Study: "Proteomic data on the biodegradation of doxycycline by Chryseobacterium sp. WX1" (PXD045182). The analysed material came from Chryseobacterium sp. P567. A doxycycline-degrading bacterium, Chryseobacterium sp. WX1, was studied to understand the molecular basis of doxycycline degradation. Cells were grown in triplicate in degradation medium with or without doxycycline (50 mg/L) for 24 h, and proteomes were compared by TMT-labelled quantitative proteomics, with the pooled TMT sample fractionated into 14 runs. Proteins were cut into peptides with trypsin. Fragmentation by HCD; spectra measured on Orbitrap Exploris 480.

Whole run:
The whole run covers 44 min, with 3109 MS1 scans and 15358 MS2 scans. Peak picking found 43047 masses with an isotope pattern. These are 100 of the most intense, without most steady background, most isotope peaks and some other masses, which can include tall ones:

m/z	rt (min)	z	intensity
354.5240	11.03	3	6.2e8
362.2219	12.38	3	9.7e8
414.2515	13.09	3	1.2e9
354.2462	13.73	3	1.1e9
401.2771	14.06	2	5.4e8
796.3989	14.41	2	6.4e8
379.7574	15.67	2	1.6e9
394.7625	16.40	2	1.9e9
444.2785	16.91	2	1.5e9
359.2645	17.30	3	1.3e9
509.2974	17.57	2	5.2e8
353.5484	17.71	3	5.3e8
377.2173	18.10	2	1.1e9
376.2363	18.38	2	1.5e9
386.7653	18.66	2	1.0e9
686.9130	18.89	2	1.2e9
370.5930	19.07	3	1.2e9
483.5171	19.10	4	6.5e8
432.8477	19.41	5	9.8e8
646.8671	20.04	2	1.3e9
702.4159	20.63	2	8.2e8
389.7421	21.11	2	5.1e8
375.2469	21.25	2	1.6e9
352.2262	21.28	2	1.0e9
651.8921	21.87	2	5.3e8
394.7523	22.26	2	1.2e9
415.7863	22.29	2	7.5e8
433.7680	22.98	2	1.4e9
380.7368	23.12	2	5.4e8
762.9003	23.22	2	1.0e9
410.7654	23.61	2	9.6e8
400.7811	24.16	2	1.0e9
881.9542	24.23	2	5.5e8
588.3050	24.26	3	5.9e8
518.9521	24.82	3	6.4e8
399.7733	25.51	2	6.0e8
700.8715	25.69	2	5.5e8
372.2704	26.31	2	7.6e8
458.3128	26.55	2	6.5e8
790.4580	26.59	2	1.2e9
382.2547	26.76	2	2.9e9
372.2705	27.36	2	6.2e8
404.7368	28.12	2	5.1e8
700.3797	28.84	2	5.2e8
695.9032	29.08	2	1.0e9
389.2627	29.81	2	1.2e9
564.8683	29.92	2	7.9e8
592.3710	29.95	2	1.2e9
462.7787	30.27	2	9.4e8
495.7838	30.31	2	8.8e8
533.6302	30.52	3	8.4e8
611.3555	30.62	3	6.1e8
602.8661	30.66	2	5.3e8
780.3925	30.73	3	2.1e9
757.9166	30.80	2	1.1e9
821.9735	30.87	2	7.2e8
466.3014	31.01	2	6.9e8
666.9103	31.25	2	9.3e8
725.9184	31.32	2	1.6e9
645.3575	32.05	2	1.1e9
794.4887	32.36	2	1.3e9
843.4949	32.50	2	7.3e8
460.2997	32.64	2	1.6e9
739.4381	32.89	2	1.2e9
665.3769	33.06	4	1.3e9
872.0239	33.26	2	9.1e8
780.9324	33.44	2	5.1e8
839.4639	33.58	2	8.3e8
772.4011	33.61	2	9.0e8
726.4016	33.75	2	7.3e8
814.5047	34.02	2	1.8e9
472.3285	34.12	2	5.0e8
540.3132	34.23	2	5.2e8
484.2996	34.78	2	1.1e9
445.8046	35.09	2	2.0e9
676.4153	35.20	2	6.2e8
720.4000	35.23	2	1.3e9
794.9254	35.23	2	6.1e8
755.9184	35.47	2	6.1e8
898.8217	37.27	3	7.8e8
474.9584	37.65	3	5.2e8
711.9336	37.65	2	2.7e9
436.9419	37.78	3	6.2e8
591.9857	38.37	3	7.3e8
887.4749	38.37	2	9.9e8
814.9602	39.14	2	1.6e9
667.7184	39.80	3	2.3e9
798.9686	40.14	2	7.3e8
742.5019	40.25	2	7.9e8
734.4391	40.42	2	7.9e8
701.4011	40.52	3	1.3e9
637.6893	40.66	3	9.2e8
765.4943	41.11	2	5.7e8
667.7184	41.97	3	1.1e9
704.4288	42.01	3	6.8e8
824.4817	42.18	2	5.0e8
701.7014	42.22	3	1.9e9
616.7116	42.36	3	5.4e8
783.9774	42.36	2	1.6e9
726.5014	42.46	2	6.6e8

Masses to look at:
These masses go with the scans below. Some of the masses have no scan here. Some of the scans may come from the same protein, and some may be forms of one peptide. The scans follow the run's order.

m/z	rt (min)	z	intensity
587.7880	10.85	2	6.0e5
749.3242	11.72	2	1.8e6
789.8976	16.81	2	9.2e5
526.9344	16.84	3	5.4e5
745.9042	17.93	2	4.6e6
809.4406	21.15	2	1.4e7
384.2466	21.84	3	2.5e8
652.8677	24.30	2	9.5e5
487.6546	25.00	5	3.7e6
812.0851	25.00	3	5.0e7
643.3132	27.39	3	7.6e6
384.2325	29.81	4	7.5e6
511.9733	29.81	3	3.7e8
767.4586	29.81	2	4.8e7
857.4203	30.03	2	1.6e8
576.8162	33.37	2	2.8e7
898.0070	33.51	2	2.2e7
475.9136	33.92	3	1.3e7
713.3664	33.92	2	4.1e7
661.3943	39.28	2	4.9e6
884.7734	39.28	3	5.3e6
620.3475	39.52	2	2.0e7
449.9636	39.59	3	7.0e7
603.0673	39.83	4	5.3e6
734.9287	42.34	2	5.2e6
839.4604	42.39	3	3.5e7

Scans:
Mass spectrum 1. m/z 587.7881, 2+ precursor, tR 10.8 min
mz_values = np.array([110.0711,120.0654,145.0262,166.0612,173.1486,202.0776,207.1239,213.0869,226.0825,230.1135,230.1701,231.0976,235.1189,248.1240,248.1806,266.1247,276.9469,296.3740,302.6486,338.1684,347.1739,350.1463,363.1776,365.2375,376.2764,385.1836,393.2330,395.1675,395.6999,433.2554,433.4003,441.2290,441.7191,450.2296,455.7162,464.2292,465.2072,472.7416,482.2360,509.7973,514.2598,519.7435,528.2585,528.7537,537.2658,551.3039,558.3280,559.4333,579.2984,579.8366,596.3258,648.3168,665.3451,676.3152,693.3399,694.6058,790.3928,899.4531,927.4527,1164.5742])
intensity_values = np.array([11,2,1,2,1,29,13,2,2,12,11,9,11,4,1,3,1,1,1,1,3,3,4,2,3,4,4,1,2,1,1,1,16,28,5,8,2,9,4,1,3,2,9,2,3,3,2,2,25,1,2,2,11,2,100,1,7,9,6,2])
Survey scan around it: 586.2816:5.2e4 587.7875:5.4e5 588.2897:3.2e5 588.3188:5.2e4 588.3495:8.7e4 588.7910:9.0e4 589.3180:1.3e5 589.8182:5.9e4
Best candidate: [+229.1629]-YGENPHQT - very high, 99%
Protein: Bifunctional purine biosynthesis protein PurH (purH, A0AAD0YSB6, Chryseobacterium indologenes)
Fragment annotation:
mz,ion
120.07,y1
248.12,y2
385.18,y3
482.24,y4
393.23,b1
579.30,b3
693.34,b4
790.39,b5
927.45,b6
464.23,b6^2
528.26,b7^2
230.11,y2-H2O
231.10,y2-NH3
465.21,y4-NH3
676.32,b4-NH3
455.72,b6-NH3^2
519.74,b7-NH3^2
365.24,a1
551.30,a3
665.35,a4
899.45,a6
207.12,internal-PH-CO
235.12,internal-PH
266.12,internal-HQ
363.18,internal-PHQ
110.07,imm H
230.17,tag ion

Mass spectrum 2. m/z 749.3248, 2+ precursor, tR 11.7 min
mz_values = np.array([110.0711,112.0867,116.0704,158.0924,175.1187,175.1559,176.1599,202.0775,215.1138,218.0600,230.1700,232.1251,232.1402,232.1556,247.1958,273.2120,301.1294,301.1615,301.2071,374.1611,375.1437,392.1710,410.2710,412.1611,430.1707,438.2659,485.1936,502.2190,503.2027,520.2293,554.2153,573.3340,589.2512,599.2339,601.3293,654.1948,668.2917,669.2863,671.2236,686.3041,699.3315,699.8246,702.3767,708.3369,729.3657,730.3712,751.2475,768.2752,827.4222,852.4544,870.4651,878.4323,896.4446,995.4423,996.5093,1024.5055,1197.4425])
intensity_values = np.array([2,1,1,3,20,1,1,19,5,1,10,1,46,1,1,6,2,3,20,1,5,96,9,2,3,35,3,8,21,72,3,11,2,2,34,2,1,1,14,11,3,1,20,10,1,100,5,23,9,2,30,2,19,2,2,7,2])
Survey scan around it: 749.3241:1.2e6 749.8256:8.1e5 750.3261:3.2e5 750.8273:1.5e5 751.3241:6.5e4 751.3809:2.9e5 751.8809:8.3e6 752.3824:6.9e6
Best candidate: [+229.1629]-AHYEPC[+47.9847]QC[+57.0215]GR - high, 90%
Protein: Phenylacetate--CoA ligase family protein (EU348_12975, A0A411DP07, Chryseobacterium indologenes)
Fragment annotation:
mz,ion
175.12,y1
232.14,y2
392.17,y3
520.23,y4
671.22,y5
768.28,y6
1197.44,y9
301.21,b1
438.27,b2
601.33,b3
730.37,b4
827.42,b5
158.09,y1-NH3
215.11,y2-NH3
374.16,y3-H2O
375.14,y3-NH3
502.22,y4-H2O
503.20,y4-NH3
654.19,y5-NH3
751.25,y6-NH3
273.21,a1
410.27,a2
573.33,a3
702.38,a4
218.06,internal-C[+57.0215]G
301.13,internal-HY
412.16,internal-HYE-H2O
430.17,internal-HYE
110.07,imm H
112.09,imm R-NH3
230.17,tag ion

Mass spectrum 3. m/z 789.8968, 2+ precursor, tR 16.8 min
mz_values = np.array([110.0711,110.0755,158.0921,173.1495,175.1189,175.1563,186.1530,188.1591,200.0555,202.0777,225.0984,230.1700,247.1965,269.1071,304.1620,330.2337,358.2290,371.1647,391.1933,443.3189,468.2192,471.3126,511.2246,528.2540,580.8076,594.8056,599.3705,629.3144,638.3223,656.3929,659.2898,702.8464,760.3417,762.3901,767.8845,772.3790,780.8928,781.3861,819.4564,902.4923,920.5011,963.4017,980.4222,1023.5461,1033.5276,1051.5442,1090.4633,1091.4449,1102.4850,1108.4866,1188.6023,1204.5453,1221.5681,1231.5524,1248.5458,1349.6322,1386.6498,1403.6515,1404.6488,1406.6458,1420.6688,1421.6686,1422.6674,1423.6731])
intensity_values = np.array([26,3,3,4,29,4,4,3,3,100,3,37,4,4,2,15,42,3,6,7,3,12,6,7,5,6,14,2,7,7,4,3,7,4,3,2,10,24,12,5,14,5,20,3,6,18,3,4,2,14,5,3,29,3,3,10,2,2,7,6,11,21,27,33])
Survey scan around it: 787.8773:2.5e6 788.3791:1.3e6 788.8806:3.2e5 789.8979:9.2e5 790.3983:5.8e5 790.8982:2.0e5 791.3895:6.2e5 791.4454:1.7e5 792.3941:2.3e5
Best candidate: [+229.1629]-QLQGYTMHSER - very high, 99%
Protein: aldehyde dehydrogenase (NAD(+)) (EG352_02380, A0A1Z3VZU3, Chryseobacterium indologenes)
Fragment annotation:
mz,ion
175.12,y1
304.16,y2
391.19,y3
528.25,y4
659.29,y5
760.34,y6
980.42,y8
1108.49,y9
1221.57,y10
358.23,b1
471.31,b2
599.37,b3
656.39,b4
819.46,b5
920.50,b6
1051.54,b7
1188.60,b8
594.81,b8^2
638.32,b9^2
702.85,b10^2
158.09,y1-NH3
511.22,y4-NH3
963.40,y8-NH3
1204.55,y10-NH3
902.49,b6-H2O
1033.53,b7-H2O
629.31,b9-H2O^2
330.23,a1
443.32,a2
1023.55,a7
780.89,parent-H2O^2
781.39,parent-NH3^2
225.10,internal-HS
269.11,internal-MH
110.07,imm H
230.17,tag ion

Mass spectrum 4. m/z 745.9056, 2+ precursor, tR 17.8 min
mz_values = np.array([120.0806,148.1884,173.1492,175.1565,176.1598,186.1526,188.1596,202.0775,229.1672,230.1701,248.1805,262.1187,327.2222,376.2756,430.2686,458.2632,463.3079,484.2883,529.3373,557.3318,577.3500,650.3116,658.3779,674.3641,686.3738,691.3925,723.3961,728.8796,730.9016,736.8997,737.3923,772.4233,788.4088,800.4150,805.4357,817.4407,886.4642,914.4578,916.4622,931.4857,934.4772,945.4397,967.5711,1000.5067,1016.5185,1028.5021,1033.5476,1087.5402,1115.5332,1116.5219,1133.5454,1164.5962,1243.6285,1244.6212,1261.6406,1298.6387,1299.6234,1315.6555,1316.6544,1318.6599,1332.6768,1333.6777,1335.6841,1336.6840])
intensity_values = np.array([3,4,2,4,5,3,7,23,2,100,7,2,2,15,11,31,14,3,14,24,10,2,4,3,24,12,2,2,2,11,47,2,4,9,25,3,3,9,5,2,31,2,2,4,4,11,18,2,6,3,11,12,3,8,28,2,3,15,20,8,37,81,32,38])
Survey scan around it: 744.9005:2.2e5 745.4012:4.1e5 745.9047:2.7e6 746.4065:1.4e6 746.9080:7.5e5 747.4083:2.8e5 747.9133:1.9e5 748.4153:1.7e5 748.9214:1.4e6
Best candidate: [+229.1629]-PMVENNNSK[+229.1629] - very high, 99%
Protein: 3,4-dihydroxy-2-butanone 4-phosphate synthase (ribB, A0A1Z3W4Q5, Chryseobacterium indologenes)
Fragment annotation:
mz,ion
376.28,y1
463.31,y2
577.35,y3
691.39,y4
805.44,y5
934.48,y6
1033.55,y7
1164.60,y8
327.22,b1
458.26,b2
557.33,b3
686.37,b4
800.42,b5
914.46,b6
1028.50,b7
1115.53,b8
674.36,y4-NH3
788.41,y5-NH3
916.46,y6-H2O
1016.52,y7-NH3
430.27,a2
529.34,a3
658.38,a4
772.42,a5
886.46,a6
1000.51,a7
1087.54,a8
736.90,parent-H2O^2
737.39,parent-NH3^2
230.17,tag ion

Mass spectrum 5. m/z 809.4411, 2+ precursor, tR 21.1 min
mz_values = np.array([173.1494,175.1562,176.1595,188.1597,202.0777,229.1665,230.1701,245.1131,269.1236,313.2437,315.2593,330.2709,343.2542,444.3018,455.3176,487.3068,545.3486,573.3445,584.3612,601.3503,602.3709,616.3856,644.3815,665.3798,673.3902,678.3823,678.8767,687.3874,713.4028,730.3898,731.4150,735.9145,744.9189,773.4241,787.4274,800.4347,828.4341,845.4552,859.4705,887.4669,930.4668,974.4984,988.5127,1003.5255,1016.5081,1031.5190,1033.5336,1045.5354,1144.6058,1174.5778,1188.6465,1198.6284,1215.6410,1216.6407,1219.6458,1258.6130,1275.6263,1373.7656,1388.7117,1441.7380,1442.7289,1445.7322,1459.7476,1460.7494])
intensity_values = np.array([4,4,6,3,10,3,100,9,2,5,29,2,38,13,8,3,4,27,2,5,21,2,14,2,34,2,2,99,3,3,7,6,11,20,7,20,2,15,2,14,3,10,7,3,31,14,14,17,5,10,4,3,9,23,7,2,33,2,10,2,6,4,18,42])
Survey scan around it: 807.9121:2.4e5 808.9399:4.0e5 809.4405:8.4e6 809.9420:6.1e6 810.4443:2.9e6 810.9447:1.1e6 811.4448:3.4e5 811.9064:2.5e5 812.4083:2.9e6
Best candidate: [+229.1629]-ITEAENEK[+229.1629]PE - very high, 99%
Protein: Prolipoprotein diacylglyceryl transferase (EU348_09240, A0A411DTT8, Chryseobacterium indologenes)
Fragment annotation:
mz,ion
245.11,y2
602.37,y3
731.42,y4
845.46,y5
974.50,y6
1045.54,y7
1174.58,y8
1275.63,y9
343.25,b1
444.30,b2
573.34,b3
644.38,b4
773.42,b5
887.47,b6
1016.51,b7
1373.77,b8
687.39,b8^2
735.91,b9^2
584.36,y3-H2O
713.40,y4-H2O
828.43,y5-NH3
678.38,b8-H2O^2
678.88,b8-NH3^2
315.26,a1
545.35,a3
616.39,a4
859.47,a6
988.51,a7
800.43,parent-H2O^2
455.32,internal-K[+229.1629]P
487.31,internal-EK[+229.1629]
601.35,internal-NEK[+229.1629]
730.39,internal-ENEK[+229.1629]
230.17,tag ion

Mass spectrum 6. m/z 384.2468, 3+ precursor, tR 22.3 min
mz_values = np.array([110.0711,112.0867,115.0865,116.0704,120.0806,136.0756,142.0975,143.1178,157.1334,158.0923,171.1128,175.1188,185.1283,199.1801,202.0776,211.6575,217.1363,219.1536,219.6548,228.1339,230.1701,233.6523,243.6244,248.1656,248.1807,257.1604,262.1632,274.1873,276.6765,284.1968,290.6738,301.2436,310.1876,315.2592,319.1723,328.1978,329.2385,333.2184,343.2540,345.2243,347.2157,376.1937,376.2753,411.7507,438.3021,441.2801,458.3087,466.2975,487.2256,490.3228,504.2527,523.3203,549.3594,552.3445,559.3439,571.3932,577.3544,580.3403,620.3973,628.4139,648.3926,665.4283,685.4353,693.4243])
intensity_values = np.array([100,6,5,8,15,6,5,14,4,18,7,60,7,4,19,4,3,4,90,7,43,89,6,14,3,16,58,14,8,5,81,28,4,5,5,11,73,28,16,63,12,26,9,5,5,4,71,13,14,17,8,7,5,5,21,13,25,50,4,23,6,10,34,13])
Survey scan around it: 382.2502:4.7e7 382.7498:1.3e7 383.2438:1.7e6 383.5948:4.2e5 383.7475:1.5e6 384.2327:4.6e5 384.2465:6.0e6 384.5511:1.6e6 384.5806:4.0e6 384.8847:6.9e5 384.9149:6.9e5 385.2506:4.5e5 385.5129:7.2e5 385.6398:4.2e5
Best candidate: [+229.1629]-VHGGLLAVR - very high, 99%
Protein: Bifunctional purine biosynthesis protein PurH (purH, A0AAD0YSB6, Chryseobacterium indologenes)
Fragment annotation:
mz,ion
175.12,y1
274.19,y2
345.22,y3
458.31,y4
571.39,y5
628.41,y6
685.44,y7
411.75,y8^2
329.24,b1
466.30,b2
233.65,b2^2
523.32,b3
262.16,b3^2
580.34,b4
290.67,b4^2
693.42,b5
347.22,b5^2
158.09,y1-NH3
257.16,y2-NH3
328.20,y3-NH3
441.28,y4-NH3
301.24,a1
438.30,a2
552.34,a4
665.43,a5
143.12,internal-GL-CO
157.13,internal-LA-CO
171.11,internal-GL
185.13,internal-LA
228.13,internal-GGL
284.20,internal-GLL
110.07,imm H
112.09,imm R-NH3
230.17,tag ion

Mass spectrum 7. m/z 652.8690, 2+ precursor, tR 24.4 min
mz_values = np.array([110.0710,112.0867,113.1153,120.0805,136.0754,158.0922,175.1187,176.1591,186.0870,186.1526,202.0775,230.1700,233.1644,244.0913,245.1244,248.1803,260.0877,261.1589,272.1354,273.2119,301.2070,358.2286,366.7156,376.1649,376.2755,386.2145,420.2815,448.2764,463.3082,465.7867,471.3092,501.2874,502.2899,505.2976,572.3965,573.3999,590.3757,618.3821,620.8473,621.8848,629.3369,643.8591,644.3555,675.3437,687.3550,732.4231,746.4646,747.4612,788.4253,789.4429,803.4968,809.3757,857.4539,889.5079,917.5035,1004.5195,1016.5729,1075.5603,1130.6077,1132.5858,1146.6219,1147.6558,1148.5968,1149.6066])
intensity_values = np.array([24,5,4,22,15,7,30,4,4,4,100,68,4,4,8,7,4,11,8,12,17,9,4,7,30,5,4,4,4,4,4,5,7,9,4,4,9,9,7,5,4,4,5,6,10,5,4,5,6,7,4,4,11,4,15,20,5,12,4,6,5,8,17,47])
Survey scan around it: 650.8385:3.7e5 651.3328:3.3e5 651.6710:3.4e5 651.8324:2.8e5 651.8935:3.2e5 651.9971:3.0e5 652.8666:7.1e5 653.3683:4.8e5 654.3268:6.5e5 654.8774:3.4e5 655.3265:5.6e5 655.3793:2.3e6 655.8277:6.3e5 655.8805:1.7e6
Best candidate: [+229.1629]-AFGIGGGQVNR - very high, 99%
Protein: Bifunctional purine biosynthesis protein PurH (purH, A0AAD0YSB6, Chryseobacterium indologenes)
Fragment annotation:
mz,ion
175.12,y1
687.36,y7
857.45,y9
1004.52,y10
301.21,b1
448.28,b2
505.30,b3
618.38,b4
732.42,b6
789.44,b7
917.50,b8
1016.57,b9
1130.61,b10
158.09,y1-NH3
272.14,y2-NH3
273.21,a1
420.28,a2
889.51,a8
643.86,parent-H2O^2
644.36,parent-NH3^2
112.09,imm R-NH3
120.08,imm F
230.17,tag ion

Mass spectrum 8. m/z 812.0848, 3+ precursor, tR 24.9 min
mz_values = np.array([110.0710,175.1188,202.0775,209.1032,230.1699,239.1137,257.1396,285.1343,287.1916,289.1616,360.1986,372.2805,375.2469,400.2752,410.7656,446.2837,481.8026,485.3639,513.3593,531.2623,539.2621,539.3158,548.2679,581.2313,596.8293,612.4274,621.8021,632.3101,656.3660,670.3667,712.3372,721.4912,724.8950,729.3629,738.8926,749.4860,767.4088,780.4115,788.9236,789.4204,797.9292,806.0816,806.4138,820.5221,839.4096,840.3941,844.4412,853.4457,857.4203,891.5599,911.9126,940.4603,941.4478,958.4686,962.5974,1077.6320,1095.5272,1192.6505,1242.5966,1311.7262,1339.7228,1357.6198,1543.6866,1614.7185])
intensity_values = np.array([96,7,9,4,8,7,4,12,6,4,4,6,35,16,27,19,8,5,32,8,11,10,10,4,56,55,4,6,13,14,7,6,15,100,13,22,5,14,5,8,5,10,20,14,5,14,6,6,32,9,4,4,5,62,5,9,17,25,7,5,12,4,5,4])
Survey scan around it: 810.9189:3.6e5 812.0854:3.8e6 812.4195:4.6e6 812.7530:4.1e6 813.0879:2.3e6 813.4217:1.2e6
Best candidate: [+229.1629]-GLIVHAAADDFHTQPTGNAGGR - very high, 99%
Protein: Superoxide dismutase family protein (EU348_19070, A0A411DS59, Chryseobacterium indologenes)
Fragment annotation:
mz,ion
175.12,y1
289.16,y3
360.20,y4
531.26,y6
632.31,y7
729.36,y8
857.42,y9
958.47,y10
1095.53,y11
548.27,y11^2
1242.60,y12
621.80,y12^2
1357.62,y13
1543.69,y15
1614.72,y16
911.91,y18^2
287.19,b1
400.28,b2
513.36,b3
612.43,b4
749.49,b5
375.25,b5^2
820.52,b6
410.77,b6^2
891.56,b7
446.28,b7^2
962.60,b8
481.80,b8^2
1077.63,b9
539.32,b9^2
1192.65,b10
596.83,b10^2
1339.72,b11
670.37,b11^2
738.89,b12^2
789.42,b13^2
853.45,b14^2
712.34,y8-NH3
839.41,y9-H2O
840.39,y9-NH3
940.46,y10-H2O
941.45,y10-NH3
539.26,y11-H2O^2
780.41,b13-H2O^2
844.44,b14-H2O^2
372.28,a2
485.36,a3
721.49,a5
1311.73,a11
806.08,parent-H2O^3
806.41,parent-NH3^3
209.10,internal-HA
239.11,internal-HT
257.14,internal-FH-CO
285.13,internal-FH
110.07,imm H
230.17,tag ion

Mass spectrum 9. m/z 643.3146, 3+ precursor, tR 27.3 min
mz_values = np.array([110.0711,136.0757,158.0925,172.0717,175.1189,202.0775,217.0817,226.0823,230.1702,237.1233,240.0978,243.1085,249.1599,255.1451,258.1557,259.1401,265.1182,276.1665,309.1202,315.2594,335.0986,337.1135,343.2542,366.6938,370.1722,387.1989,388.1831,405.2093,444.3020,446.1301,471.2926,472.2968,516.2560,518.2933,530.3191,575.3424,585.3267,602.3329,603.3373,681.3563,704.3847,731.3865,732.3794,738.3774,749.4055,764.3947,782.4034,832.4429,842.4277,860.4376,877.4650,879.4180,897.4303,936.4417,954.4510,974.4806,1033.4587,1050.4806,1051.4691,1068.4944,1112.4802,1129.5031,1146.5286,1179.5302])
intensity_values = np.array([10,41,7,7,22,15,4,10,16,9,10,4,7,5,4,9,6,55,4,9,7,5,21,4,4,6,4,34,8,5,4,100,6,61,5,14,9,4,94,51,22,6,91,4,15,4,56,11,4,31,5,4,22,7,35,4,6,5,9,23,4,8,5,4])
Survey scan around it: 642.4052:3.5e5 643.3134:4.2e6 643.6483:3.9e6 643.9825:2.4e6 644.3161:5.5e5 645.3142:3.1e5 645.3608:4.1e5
Best candidate: [+229.1629]-IEMEQNGDTYIETR - low, 60%; else [+229.1629]-LEMEQNGDTYIETR - low, 40%
Protein: Bifunctional purine biosynthesis protein PurH (purH, A0AAD0YSB6, Chryseobacterium indologenes)
Fragment annotation (best match):
mz,ion
175.12,y1
276.17,y2
405.21,y3
518.29,y4
681.36,y5
782.40,y6
897.43,y7
954.45,y8
1068.49,y9
343.25,b1
472.30,b2
603.34,b3
732.38,b4
860.44,b5
974.48,b6
1146.53,b8
158.09,y1-NH3
258.16,y2-H2O
259.14,y2-NH3
387.20,y3-H2O
388.18,y3-NH3
764.39,y6-H2O
879.42,y7-H2O
936.44,y8-H2O
1050.48,y9-H2O
1051.47,y9-NH3
1179.53,y10-NH3
585.33,b3-H2O
842.43,b5-H2O
1129.50,b8-NH3
315.26,a1
444.30,a2
575.34,a3
704.38,a4
832.44,a5
172.07,internal-NG
217.08,internal-DT
237.12,internal-TY-CO
243.11,internal-QN
265.12,internal-TY
136.08,imm Y
230.17,tag ion

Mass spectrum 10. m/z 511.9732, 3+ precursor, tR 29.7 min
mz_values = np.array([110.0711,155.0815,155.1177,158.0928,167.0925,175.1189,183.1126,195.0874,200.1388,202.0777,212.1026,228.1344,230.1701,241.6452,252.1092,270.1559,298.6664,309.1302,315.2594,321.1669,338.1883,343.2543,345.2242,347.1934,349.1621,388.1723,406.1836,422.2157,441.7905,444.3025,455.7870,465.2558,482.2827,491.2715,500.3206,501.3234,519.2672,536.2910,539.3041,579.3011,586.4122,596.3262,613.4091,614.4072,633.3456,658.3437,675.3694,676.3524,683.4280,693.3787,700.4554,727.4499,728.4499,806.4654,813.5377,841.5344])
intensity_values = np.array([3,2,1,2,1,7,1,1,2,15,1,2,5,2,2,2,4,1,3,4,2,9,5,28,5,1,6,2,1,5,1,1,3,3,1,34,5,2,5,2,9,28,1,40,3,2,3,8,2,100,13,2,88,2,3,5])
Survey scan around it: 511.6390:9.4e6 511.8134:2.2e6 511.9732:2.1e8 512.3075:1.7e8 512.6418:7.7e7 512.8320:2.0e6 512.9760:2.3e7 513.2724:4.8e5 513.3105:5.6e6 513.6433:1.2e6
Best candidate: [+229.1629]-ITGLNIPGGHGIR - very high, 99%
Protein: Biotin carboxylase (accC, A0A1Z3W569, Chryseobacterium indologenes)
Fragment annotation:
mz,ion
175.12,y1
345.22,y3
482.28,y4
241.65,y4^2
539.30,y5
270.16,y5^2
596.33,y6
298.67,y6^2
693.38,y7
347.19,y7^2
806.47,y8
343.25,b1
444.30,b2
501.32,b3
614.41,b4
728.45,b5
841.53,b6
158.09,y1-NH3
465.26,y4-NH3
579.30,y6-NH3
676.35,y7-NH3
315.26,a1
586.41,a4
700.46,a5
813.54,a6
155.08,internal-PG
167.09,internal-GH-CO
195.09,internal-GH
200.14,internal-LN-CO
212.10,internal-PGG
228.13,internal-LN
252.11,internal-GGH
309.13,internal-GGHG
349.16,internal-PGGH
406.18,internal-PGGHG
519.27,internal-PGGHGI
110.07,imm H
230.17,tag ion

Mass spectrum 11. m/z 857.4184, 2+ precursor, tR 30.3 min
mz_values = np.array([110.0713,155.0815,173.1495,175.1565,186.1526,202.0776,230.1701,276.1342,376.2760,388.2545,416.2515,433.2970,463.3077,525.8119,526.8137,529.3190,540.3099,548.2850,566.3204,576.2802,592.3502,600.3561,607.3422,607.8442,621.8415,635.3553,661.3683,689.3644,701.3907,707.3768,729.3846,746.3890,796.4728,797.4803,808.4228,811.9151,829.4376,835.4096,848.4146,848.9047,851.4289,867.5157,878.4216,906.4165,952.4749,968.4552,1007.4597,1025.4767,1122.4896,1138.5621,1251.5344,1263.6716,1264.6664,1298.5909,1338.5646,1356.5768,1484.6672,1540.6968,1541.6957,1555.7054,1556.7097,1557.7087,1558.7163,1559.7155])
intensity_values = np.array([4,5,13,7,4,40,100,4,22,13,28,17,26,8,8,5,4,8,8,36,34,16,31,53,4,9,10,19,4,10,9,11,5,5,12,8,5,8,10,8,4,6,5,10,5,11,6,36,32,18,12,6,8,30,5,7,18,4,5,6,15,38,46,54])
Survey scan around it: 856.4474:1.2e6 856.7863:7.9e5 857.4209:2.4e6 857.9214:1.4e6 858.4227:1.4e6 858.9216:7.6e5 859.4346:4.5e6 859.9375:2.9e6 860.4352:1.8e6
Best candidate: [+229.1629]-WC[+57.0215]LGC[+57.0215]TDESK[+229.1629] - very high, 99%
Protein: Superoxide dismutase family protein (EU348_19070, A0A411DS59, Chryseobacterium indologenes)
Fragment annotation:
mz,ion
376.28,y1
463.31,y2
592.35,y3
707.38,y4
808.42,y5
968.46,y6
1025.48,y7
1138.56,y8
1298.59,y9
416.25,b1
576.28,b2
689.36,b3
746.39,b4
906.42,b5
1007.46,b6
1122.49,b7
1251.53,b8
1338.56,b9
388.25,a1
548.29,a2
661.37,a3
878.42,a5
848.41,parent-H2O^2
848.90,parent-NH3^2
230.17,tag ion

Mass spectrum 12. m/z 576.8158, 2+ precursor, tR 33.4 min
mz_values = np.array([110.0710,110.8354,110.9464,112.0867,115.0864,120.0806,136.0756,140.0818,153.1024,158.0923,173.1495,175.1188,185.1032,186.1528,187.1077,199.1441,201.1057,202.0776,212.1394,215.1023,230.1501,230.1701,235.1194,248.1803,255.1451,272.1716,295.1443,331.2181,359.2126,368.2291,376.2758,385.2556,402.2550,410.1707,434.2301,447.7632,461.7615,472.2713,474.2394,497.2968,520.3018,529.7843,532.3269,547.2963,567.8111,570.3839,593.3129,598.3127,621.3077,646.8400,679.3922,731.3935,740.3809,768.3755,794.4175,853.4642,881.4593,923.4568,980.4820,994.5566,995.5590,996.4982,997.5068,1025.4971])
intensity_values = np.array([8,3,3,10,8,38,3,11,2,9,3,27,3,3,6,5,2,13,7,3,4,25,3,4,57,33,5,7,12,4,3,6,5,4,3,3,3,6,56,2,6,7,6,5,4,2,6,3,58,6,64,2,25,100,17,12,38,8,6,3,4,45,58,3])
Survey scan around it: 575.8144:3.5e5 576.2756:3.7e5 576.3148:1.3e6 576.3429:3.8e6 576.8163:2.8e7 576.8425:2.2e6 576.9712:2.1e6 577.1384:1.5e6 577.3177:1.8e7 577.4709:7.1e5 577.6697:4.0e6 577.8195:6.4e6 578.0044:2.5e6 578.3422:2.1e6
Best candidate: [+229.1629]-EDFFIPR - very high, 99%
Protein: Alcaligin biosynthesis protein (EU348_10540, A0A411DMM4, Chryseobacterium indologenes)
Fragment annotation:
mz,ion
175.12,y1
272.17,y2
385.26,y3
532.33,y4
679.39,y5
794.42,y6
359.21,b1
474.24,b2
621.31,b3
768.38,b4
881.46,b5
158.09,y1-NH3
255.15,y2-NH3
368.23,y3-NH3
331.22,a1
593.31,a3
740.38,a4
853.46,a5
567.81,parent-H2O^2
295.14,internal-FF
410.17,internal-DFF
112.09,imm R-NH3
120.08,imm F
230.17,tag ion

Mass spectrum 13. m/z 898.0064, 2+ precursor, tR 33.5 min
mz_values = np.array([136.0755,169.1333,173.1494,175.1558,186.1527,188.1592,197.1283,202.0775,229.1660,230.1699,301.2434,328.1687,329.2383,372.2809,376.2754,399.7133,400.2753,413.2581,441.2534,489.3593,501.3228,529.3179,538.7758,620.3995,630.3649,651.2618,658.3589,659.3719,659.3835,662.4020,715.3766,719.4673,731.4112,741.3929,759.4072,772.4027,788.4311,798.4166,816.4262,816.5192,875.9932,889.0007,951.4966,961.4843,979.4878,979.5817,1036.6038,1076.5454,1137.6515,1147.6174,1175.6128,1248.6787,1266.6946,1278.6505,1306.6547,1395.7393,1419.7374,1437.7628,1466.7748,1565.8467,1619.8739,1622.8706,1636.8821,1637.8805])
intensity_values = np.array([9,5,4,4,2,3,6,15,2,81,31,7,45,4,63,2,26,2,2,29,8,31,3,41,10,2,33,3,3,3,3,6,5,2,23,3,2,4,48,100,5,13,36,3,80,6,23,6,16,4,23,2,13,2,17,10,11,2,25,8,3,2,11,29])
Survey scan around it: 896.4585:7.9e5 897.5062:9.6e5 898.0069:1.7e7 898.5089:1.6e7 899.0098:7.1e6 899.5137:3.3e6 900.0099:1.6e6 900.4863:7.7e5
Best candidate: [+229.1629]-VAEETGYPVMIK[+229.1629] - very high, 99%
Protein: Biotin carboxylase (accC, A0A1Z3W569, Chryseobacterium indologenes)
Fragment annotation:
mz,ion
376.28,y1
489.36,y2
620.40,y3
719.47,y4
816.52,y5
979.58,y6
1036.60,y7
1137.65,y8
1266.69,y9
1395.74,y10
1466.77,y11
329.24,b1
400.28,b2
529.32,b3
658.36,b4
759.41,b5
816.43,b6
979.49,b7
1076.55,b8
1175.61,b9
1306.65,b10
1419.74,b11
1248.68,y9-H2O
741.39,b5-H2O
798.42,b6-H2O
961.48,b7-H2O
301.24,a1
372.28,a2
501.32,a3
630.36,a4
731.41,a5
788.43,a6
951.50,a7
1147.62,a9
1278.65,a10
889.00,parent-H2O^2
169.13,internal-PV-CO
197.13,internal-PV
328.17,internal-PVM
441.25,internal-PVMI
136.08,imm Y
230.17,tag ion

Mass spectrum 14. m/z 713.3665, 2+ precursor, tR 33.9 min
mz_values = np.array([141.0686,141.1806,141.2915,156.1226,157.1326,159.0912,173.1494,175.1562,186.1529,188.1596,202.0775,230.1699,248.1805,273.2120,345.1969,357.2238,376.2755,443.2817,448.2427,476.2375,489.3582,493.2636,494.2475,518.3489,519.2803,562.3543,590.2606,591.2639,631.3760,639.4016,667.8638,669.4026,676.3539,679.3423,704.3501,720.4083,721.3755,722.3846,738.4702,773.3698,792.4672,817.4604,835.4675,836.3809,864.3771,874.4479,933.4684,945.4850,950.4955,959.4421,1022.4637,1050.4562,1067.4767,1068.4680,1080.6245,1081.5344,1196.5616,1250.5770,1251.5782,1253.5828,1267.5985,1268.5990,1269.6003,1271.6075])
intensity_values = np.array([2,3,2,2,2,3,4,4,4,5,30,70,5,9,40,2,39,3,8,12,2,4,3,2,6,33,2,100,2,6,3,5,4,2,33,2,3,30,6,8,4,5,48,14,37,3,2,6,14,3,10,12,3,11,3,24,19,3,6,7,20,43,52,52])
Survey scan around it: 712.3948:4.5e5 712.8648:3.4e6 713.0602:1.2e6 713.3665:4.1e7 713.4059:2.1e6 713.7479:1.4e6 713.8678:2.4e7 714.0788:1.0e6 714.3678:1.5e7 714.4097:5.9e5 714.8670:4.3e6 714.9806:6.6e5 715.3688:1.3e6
Best candidate: [+229.1629]-DMDLC[+57.0215]WK[+229.1629] - very high, 99%
Protein: Bifunctional purine biosynthesis protein PurH (purH, A0AAD0YSB6, Chryseobacterium indologenes)
Fragment annotation:
mz,ion
376.28,y1
562.35,y2
722.38,y3
835.47,y4
950.50,y5
1081.53,y6
345.20,b1
476.24,b2
591.26,b3
704.35,b4
864.38,b5
1050.46,b6
817.46,y4-H2O
933.47,y5-NH3
448.24,a2
676.35,a4
836.38,a5
1022.46,a6
159.09,imm W
230.17,tag ion

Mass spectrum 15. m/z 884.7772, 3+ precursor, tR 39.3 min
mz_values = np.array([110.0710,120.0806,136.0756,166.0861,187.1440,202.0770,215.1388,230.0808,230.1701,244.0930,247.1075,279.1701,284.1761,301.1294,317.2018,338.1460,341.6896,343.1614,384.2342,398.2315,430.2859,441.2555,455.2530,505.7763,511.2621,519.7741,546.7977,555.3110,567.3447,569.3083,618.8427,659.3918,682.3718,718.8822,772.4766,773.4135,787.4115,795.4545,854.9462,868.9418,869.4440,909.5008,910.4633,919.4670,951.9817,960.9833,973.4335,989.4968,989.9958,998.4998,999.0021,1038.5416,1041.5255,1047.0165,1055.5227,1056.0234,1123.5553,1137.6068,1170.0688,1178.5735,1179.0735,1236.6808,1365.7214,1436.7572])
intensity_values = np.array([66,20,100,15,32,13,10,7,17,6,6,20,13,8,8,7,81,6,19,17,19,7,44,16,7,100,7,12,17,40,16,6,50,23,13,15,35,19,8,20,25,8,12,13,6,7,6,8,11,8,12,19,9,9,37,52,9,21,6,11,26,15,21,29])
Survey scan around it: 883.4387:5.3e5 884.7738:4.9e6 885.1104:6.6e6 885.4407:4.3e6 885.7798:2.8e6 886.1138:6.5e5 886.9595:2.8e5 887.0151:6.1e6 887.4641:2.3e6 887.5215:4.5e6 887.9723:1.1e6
Best candidate: [+229.1629]-SLHDINEVVEAHYTTGNYTIF - very high, 99%
Protein: Winged helix-turn-helix transcriptional regulator (EG352_11560, A0A1Z3W576, Chryseobacterium indologenes)
Fragment annotation:
mz,ion
166.09,y1
279.17,y2
317.20,b1
430.29,b2
567.34,b3
284.18,b3^2
682.37,b4
341.69,b4^2
795.45,b5
398.23,b5^2
909.50,b6
455.25,b6^2
1038.54,b7
519.77,b7^2
1137.61,b8
569.31,b8^2
1236.68,b9
618.84,b9^2
1365.72,b10
1436.76,b11
718.88,b11^2
787.41,b12^2
868.94,b13^2
919.47,b14^2
998.50,b16^2
1055.52,b17^2
511.26,b7-NH3^2
910.46,b14-H2O^2
960.98,b15-H2O^2
989.50,b16-H2O^2
990.00,b16-NH3^2
1047.02,b17-NH3^2
1178.57,b19-H2O^2
1179.07,b19-NH3^2
187.14,internal-TI-CO
215.14,internal-TI
244.09,internal-NE
301.13,internal-HY
338.15,internal-EAH
343.16,internal-DIN
110.07,imm H
120.08,imm F
136.08,imm Y
230.17,tag ion
869.44,b13^2 iso1
999.00,b16^2 iso1
1056.02,b17^2 iso1

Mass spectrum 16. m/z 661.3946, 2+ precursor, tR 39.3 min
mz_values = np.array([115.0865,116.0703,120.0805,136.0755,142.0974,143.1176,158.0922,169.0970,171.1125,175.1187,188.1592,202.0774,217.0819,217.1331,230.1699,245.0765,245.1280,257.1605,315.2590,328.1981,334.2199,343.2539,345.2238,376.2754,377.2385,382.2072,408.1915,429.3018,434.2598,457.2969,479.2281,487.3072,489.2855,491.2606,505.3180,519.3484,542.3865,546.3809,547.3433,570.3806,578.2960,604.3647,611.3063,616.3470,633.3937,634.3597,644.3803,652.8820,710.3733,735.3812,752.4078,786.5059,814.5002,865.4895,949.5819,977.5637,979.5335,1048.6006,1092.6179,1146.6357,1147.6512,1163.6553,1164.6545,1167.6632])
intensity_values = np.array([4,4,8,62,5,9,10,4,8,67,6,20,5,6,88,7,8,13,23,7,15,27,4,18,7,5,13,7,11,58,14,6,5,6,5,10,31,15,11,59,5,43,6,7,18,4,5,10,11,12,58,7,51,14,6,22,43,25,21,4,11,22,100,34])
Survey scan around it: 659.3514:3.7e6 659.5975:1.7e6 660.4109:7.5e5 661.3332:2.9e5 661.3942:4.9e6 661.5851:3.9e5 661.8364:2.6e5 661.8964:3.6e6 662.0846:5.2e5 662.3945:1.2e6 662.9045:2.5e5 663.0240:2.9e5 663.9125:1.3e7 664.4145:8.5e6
Best candidate: [+229.1629]-LNIPFYAVR - very high, 99%
Protein: Quinol:cytochrome C oxidoreductase (AOB46_08645, A0A0N0ZW14, Chryseobacterium indologenes)
Fragment annotation:
mz,ion
175.12,y1
345.22,y3
752.41,y6
865.49,y7
979.53,y8
343.25,b1
457.30,b2
570.38,b3
814.50,b5
977.56,b6
1048.60,b7
158.09,y1-NH3
257.16,y2-NH3
328.20,y3-NH3
491.26,y4-NH3
735.38,y6-NH3
315.26,a1
429.30,a2
542.39,a3
786.51,a5
652.88,parent-NH3^2
143.12,internal-AV-CO
171.11,internal-AV
217.13,internal-PF-CO
245.13,internal-PF
408.19,internal-PFY
479.23,internal-PFYA
578.30,internal-PFYAV
120.08,imm F
136.08,imm Y
230.17,tag ion

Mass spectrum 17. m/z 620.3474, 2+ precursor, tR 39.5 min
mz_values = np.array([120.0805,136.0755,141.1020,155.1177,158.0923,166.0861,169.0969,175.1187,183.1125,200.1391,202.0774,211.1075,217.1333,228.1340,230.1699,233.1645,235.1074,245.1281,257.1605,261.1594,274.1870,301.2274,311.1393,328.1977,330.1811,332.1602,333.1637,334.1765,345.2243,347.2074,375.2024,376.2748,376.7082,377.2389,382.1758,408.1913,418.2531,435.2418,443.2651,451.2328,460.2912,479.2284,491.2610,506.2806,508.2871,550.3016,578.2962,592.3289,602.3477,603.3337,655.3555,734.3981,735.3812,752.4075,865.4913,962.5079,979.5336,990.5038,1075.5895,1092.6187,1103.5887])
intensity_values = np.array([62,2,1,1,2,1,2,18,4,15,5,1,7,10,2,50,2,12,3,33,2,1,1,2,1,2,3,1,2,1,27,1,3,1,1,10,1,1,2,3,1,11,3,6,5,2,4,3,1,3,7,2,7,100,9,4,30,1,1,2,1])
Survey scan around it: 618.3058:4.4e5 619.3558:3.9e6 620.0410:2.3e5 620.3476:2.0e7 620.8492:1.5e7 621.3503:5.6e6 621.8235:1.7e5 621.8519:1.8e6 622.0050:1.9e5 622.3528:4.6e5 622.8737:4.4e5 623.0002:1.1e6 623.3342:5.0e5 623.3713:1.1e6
Relative to scan 16, the neutral mass is about 82.09 Da lighter. The peaks in common include that scan's y1, y3, y6, y7 and y8. Moved by the same mass: scan 16's b1 to 261.16 (b2 here), b2 to 375.20 (b3 here).
Best candidate: FLNIPFYAVR - very high, 99%
Protein: Quinol:cytochrome C oxidoreductase (AOB46_08645, A0A0N0ZW14, Chryseobacterium indologenes)
Fragment annotation:
mz,ion
175.12,y1
274.19,y2
345.22,y3
508.29,y4
655.36,y5
752.41,y6
376.71,y6^2
865.49,y7
979.53,y8
1092.62,y9
261.16,b2
375.20,b3
158.09,y1-NH3
257.16,y2-NH3
328.20,y3-NH3
491.26,y4-NH3
735.38,y6-NH3
962.51,y8-NH3
1075.59,y9-NH3
233.16,a2
347.21,a3
200.14,internal-LN-CO
217.13,internal-PF-CO
228.13,internal-LN
235.11,internal-YA
245.13,internal-PF
311.14,internal-FY
334.18,internal-YAV
382.18,internal-FYA
408.19,internal-PFY
479.23,internal-PFYA
578.30,internal-PFYAV
120.08,imm F
136.08,imm Y

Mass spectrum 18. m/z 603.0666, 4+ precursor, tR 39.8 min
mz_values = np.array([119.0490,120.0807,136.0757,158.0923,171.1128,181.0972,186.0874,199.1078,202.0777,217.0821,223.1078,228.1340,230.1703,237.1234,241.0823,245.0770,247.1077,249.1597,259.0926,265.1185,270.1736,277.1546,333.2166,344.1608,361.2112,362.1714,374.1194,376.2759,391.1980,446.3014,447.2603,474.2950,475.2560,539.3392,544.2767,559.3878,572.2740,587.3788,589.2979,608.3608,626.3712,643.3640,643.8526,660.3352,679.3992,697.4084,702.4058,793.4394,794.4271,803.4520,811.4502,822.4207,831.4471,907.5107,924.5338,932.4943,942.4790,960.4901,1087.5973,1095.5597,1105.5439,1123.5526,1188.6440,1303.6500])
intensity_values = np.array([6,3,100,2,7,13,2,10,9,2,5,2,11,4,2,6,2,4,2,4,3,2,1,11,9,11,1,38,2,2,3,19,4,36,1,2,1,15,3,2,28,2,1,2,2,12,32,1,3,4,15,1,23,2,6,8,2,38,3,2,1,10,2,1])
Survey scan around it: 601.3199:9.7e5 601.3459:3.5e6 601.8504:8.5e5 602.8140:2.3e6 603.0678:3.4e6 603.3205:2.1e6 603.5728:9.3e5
Best candidate: [+229.1629]-MLLDEEYPTYLNASYK[+229.1629] at M+1 - very high, 99%
Protein: Bifunctional purine biosynthesis protein PurH (purH, A0AAD0YSB6, Chryseobacterium indologenes)
Fragment annotation:
mz,ion
376.28,y1
539.34,y2
270.17,y2^2
626.37,y3
697.41,y4
811.45,y5
924.53,y6
1087.60,y7
1188.64,y8
361.21,b1
474.30,b2
587.38,b3
702.41,b4
831.45,b5
960.49,b6
1123.55,b7
608.36,y3-H2O
679.40,y4-H2O
793.44,y5-H2O
794.43,y5-NH3
907.51,y6-NH3
942.48,b6-H2O
1105.54,b7-H2O
1303.65,b9-H2O
333.22,a1
446.30,a2
559.39,a3
803.45,a5
932.49,a6
1095.56,a7
158.09,internal-NA-CO
171.11,internal-PT-CO
181.10,internal-PT-H2O
186.09,internal-NA
199.11,internal-PT
217.08,internal-DE-CO
228.13,internal-LN
237.12,internal-TY-CO
241.08,internal-EE-H2O
245.08,internal-DE
247.11,internal-TY-H2O
249.16,internal-YL-CO
259.09,internal-EE
265.12,internal-TY
277.15,internal-YL
344.16,internal-YPT-H2O
362.17,internal-YPT
374.12,internal-DEE
391.20,internal-YLN
475.26,internal-PTYL
589.30,internal-PTYLN
660.34,internal-PTYLNA
136.08,imm Y
230.17,tag ion

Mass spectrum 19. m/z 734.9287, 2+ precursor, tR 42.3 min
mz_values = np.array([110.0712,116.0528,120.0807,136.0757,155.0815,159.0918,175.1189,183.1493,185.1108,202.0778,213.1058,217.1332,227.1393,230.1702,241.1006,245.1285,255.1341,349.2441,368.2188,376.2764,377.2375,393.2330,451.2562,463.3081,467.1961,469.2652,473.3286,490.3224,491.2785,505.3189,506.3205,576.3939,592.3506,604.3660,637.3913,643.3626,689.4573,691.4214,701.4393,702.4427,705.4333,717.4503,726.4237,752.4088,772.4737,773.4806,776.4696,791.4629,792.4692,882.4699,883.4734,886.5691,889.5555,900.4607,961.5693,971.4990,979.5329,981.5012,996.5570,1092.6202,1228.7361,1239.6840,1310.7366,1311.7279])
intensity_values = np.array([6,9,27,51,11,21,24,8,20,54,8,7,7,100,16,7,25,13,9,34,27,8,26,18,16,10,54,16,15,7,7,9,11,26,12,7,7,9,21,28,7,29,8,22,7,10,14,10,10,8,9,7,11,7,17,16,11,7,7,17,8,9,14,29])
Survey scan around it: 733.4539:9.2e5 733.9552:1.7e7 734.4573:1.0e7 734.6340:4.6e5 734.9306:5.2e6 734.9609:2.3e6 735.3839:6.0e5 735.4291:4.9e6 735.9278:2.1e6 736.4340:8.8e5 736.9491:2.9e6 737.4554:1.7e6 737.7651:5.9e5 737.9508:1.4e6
Compared with scan 17, this peptide measures about 229.16 Da heavier. Recurring here: that scan's y1, y6, y8 and y9. Shifted by that mass: that scan's b2 to 490.32, b3 to 604.37.
Best candidate: [+229.1629]-FLNIPFYAVR - moderate, 75%
Protein: Quinol:cytochrome C oxidoreductase (AOB46_08645, A0A0N0ZW14, Chryseobacterium indologenes), if the peptide is right
Fragment annotation:
mz,ion
175.12,y1
752.41,y6
979.53,y8
1092.62,y9
377.24,b1
490.32,b2
604.37,b3
717.45,b4
961.57,b6
349.24,a1
689.46,a4
120.08,imm F
136.08,imm Y
230.17,tag ion

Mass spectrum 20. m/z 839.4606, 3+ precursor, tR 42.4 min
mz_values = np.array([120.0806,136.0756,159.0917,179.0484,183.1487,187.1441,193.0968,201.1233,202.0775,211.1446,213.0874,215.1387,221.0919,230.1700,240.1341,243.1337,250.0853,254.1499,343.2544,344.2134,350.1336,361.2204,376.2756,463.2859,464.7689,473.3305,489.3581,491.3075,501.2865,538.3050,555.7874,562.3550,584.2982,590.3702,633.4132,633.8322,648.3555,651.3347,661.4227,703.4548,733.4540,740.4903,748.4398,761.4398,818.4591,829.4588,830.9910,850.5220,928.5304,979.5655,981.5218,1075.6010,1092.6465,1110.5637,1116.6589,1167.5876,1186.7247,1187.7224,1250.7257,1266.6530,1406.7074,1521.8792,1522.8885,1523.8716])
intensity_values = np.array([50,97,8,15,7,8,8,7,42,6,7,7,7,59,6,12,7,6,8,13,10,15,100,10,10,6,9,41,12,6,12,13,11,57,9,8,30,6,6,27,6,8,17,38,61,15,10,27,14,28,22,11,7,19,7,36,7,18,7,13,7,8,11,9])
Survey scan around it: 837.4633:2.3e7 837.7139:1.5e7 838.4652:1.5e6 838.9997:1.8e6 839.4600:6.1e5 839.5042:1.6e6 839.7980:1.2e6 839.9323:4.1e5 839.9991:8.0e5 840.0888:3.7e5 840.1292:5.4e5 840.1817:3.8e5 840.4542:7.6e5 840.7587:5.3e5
Best candidate: [+229.1629]-AAEFIGYEGVGTIEFLVDK[+229.1629] - very high, 99%
Protein: Biotin carboxylase (accC, A0A1Z3W569, Chryseobacterium indologenes)
Fragment annotation:
mz,ion
376.28,y1
491.31,y2
590.37,y3
703.45,y4
850.52,y5
979.57,y6
1092.65,y7
1250.73,y9
501.29,b3
648.36,b4
761.44,b5
818.46,b6
981.52,b7
1110.56,b8
1167.59,b9
1266.65,b10
1406.71,b12-H2O
187.14,internal-TI-CO
193.10,internal-GY-CO
215.14,internal-TI
221.09,internal-GY
243.13,internal-IE
350.13,internal-GYE
120.08,imm F
136.08,imm Y
230.17,tag ion

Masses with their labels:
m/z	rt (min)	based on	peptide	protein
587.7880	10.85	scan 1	[+229.1629]-YGENPHQT	purH
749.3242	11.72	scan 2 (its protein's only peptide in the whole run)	[+229.1629]-AHYEPC[+47.9847]QC[+57.0215]GR	Phenylacetate--CoA ligase family protein (A0A411DP07) (rests on one peptide)
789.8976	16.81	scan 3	[+229.1629]-QLQGYTMHSER	aldehyde dehydrogenase (NAD(+)) (A0A1Z3VZU3)
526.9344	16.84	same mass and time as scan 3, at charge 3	[+229.1629]-QLQGYTMHSER	aldehyde dehydrogenase (NAD(+)) (A0A1Z3VZU3)
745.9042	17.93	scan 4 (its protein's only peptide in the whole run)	[+229.1629]-PMVENNNSK[+229.1629]	ribB (rests on one peptide)
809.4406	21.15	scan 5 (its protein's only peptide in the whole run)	[+229.1629]-ITEAENEK[+229.1629]PE	Prolipoprotein diacylglyceryl transferase (A0A411DTT8) (rests on one peptide)
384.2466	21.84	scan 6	[+229.1629]-VHGGLLAVR	purH
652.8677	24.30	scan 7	[+229.1629]-AFGIGGGQVNR	purH
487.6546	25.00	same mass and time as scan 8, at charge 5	[+229.1629]-GLIVHAAADDFHTQPTGNAGGR	Superoxide dismutase family protein (A0A411DS59)
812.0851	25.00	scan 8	[+229.1629]-GLIVHAAADDFHTQPTGNAGGR	Superoxide dismutase family protein (A0A411DS59)
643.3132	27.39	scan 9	[+229.1629]-IEMEQNGDTYIETR (I or L uncertain)	purH
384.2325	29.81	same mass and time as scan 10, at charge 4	[+229.1629]-ITGLNIPGGHGIR	accC
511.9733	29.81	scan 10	[+229.1629]-ITGLNIPGGHGIR	accC
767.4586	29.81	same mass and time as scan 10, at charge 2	[+229.1629]-ITGLNIPGGHGIR	accC
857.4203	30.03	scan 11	[+229.1629]-WC[+57.0215]LGC[+57.0215]TDESK[+229.1629]	Superoxide dismutase family protein (A0A411DS59)
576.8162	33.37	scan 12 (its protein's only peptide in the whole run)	[+229.1629]-EDFFIPR	Alcaligin biosynthesis protein (A0A411DMM4) (rests on one peptide)
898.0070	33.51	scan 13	[+229.1629]-VAEETGYPVMIK[+229.1629]	accC
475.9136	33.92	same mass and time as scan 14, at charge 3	[+229.1629]-DMDLC[+57.0215]WK[+229.1629]	purH
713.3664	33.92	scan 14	[+229.1629]-DMDLC[+57.0215]WK[+229.1629]	purH
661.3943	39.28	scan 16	[+229.1629]-LNIPFYAVR	Quinol:cytochrome C oxidoreductase (A0A0N0ZW14)
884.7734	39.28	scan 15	[+229.1629]-SLHDINEVVEAHYTTGNYTIF	Winged helix-turn-helix transcriptional regulator (A0A1Z3W576)
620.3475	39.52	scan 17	FLNIPFYAVR	Quinol:cytochrome C oxidoreductase (A0A0N0ZW14)
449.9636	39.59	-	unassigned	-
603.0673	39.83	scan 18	[+229.1629]-MLLDEEYPTYLNASYK[+229.1629] at M+1	purH
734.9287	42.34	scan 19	[+229.1629]-FLNIPFYAVR (uncertain)	Quinol:cytochrome C oxidoreductase (A0A0N0ZW14), if the peptide is right
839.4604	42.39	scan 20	[+229.1629]-AAEFIGYEGVGTIEFLVDK[+229.1629]	accC

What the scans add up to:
- Scans 1, 6, 7, 9, 14 and 18: 6 peptides of Bifunctional purine biosynthesis protein PurH (purH, A0AAD0YSB6, Chryseobacterium indologenes). These scans cover residues 71-79, 155-168, 189-204, 211-218, 249-255 and 418-428 of its 505 residues.
- Scans 8 and 11: 2 peptides of Superoxide dismutase family protein (EU348_19070, A0A411DS59, Chryseobacterium indologenes). These scans cover residues 124-133 and 139-160 of its 167 residues.
- Scans 10, 13 and 20: 3 peptides of Biotin carboxylase (accC, A0A1Z3W569, Chryseobacterium indologenes). These scans cover residues 147-158, 262-280 and 353-365 of its 451 residues.
- Scans 16 and 17: 2 peptides of Quinol:cytochrome C oxidoreductase (AOB46_08645, A0A0N0ZW14, Chryseobacterium indologenes). These scans cover residues 174-183 of its 443 residues. Scan 19 may belong here too.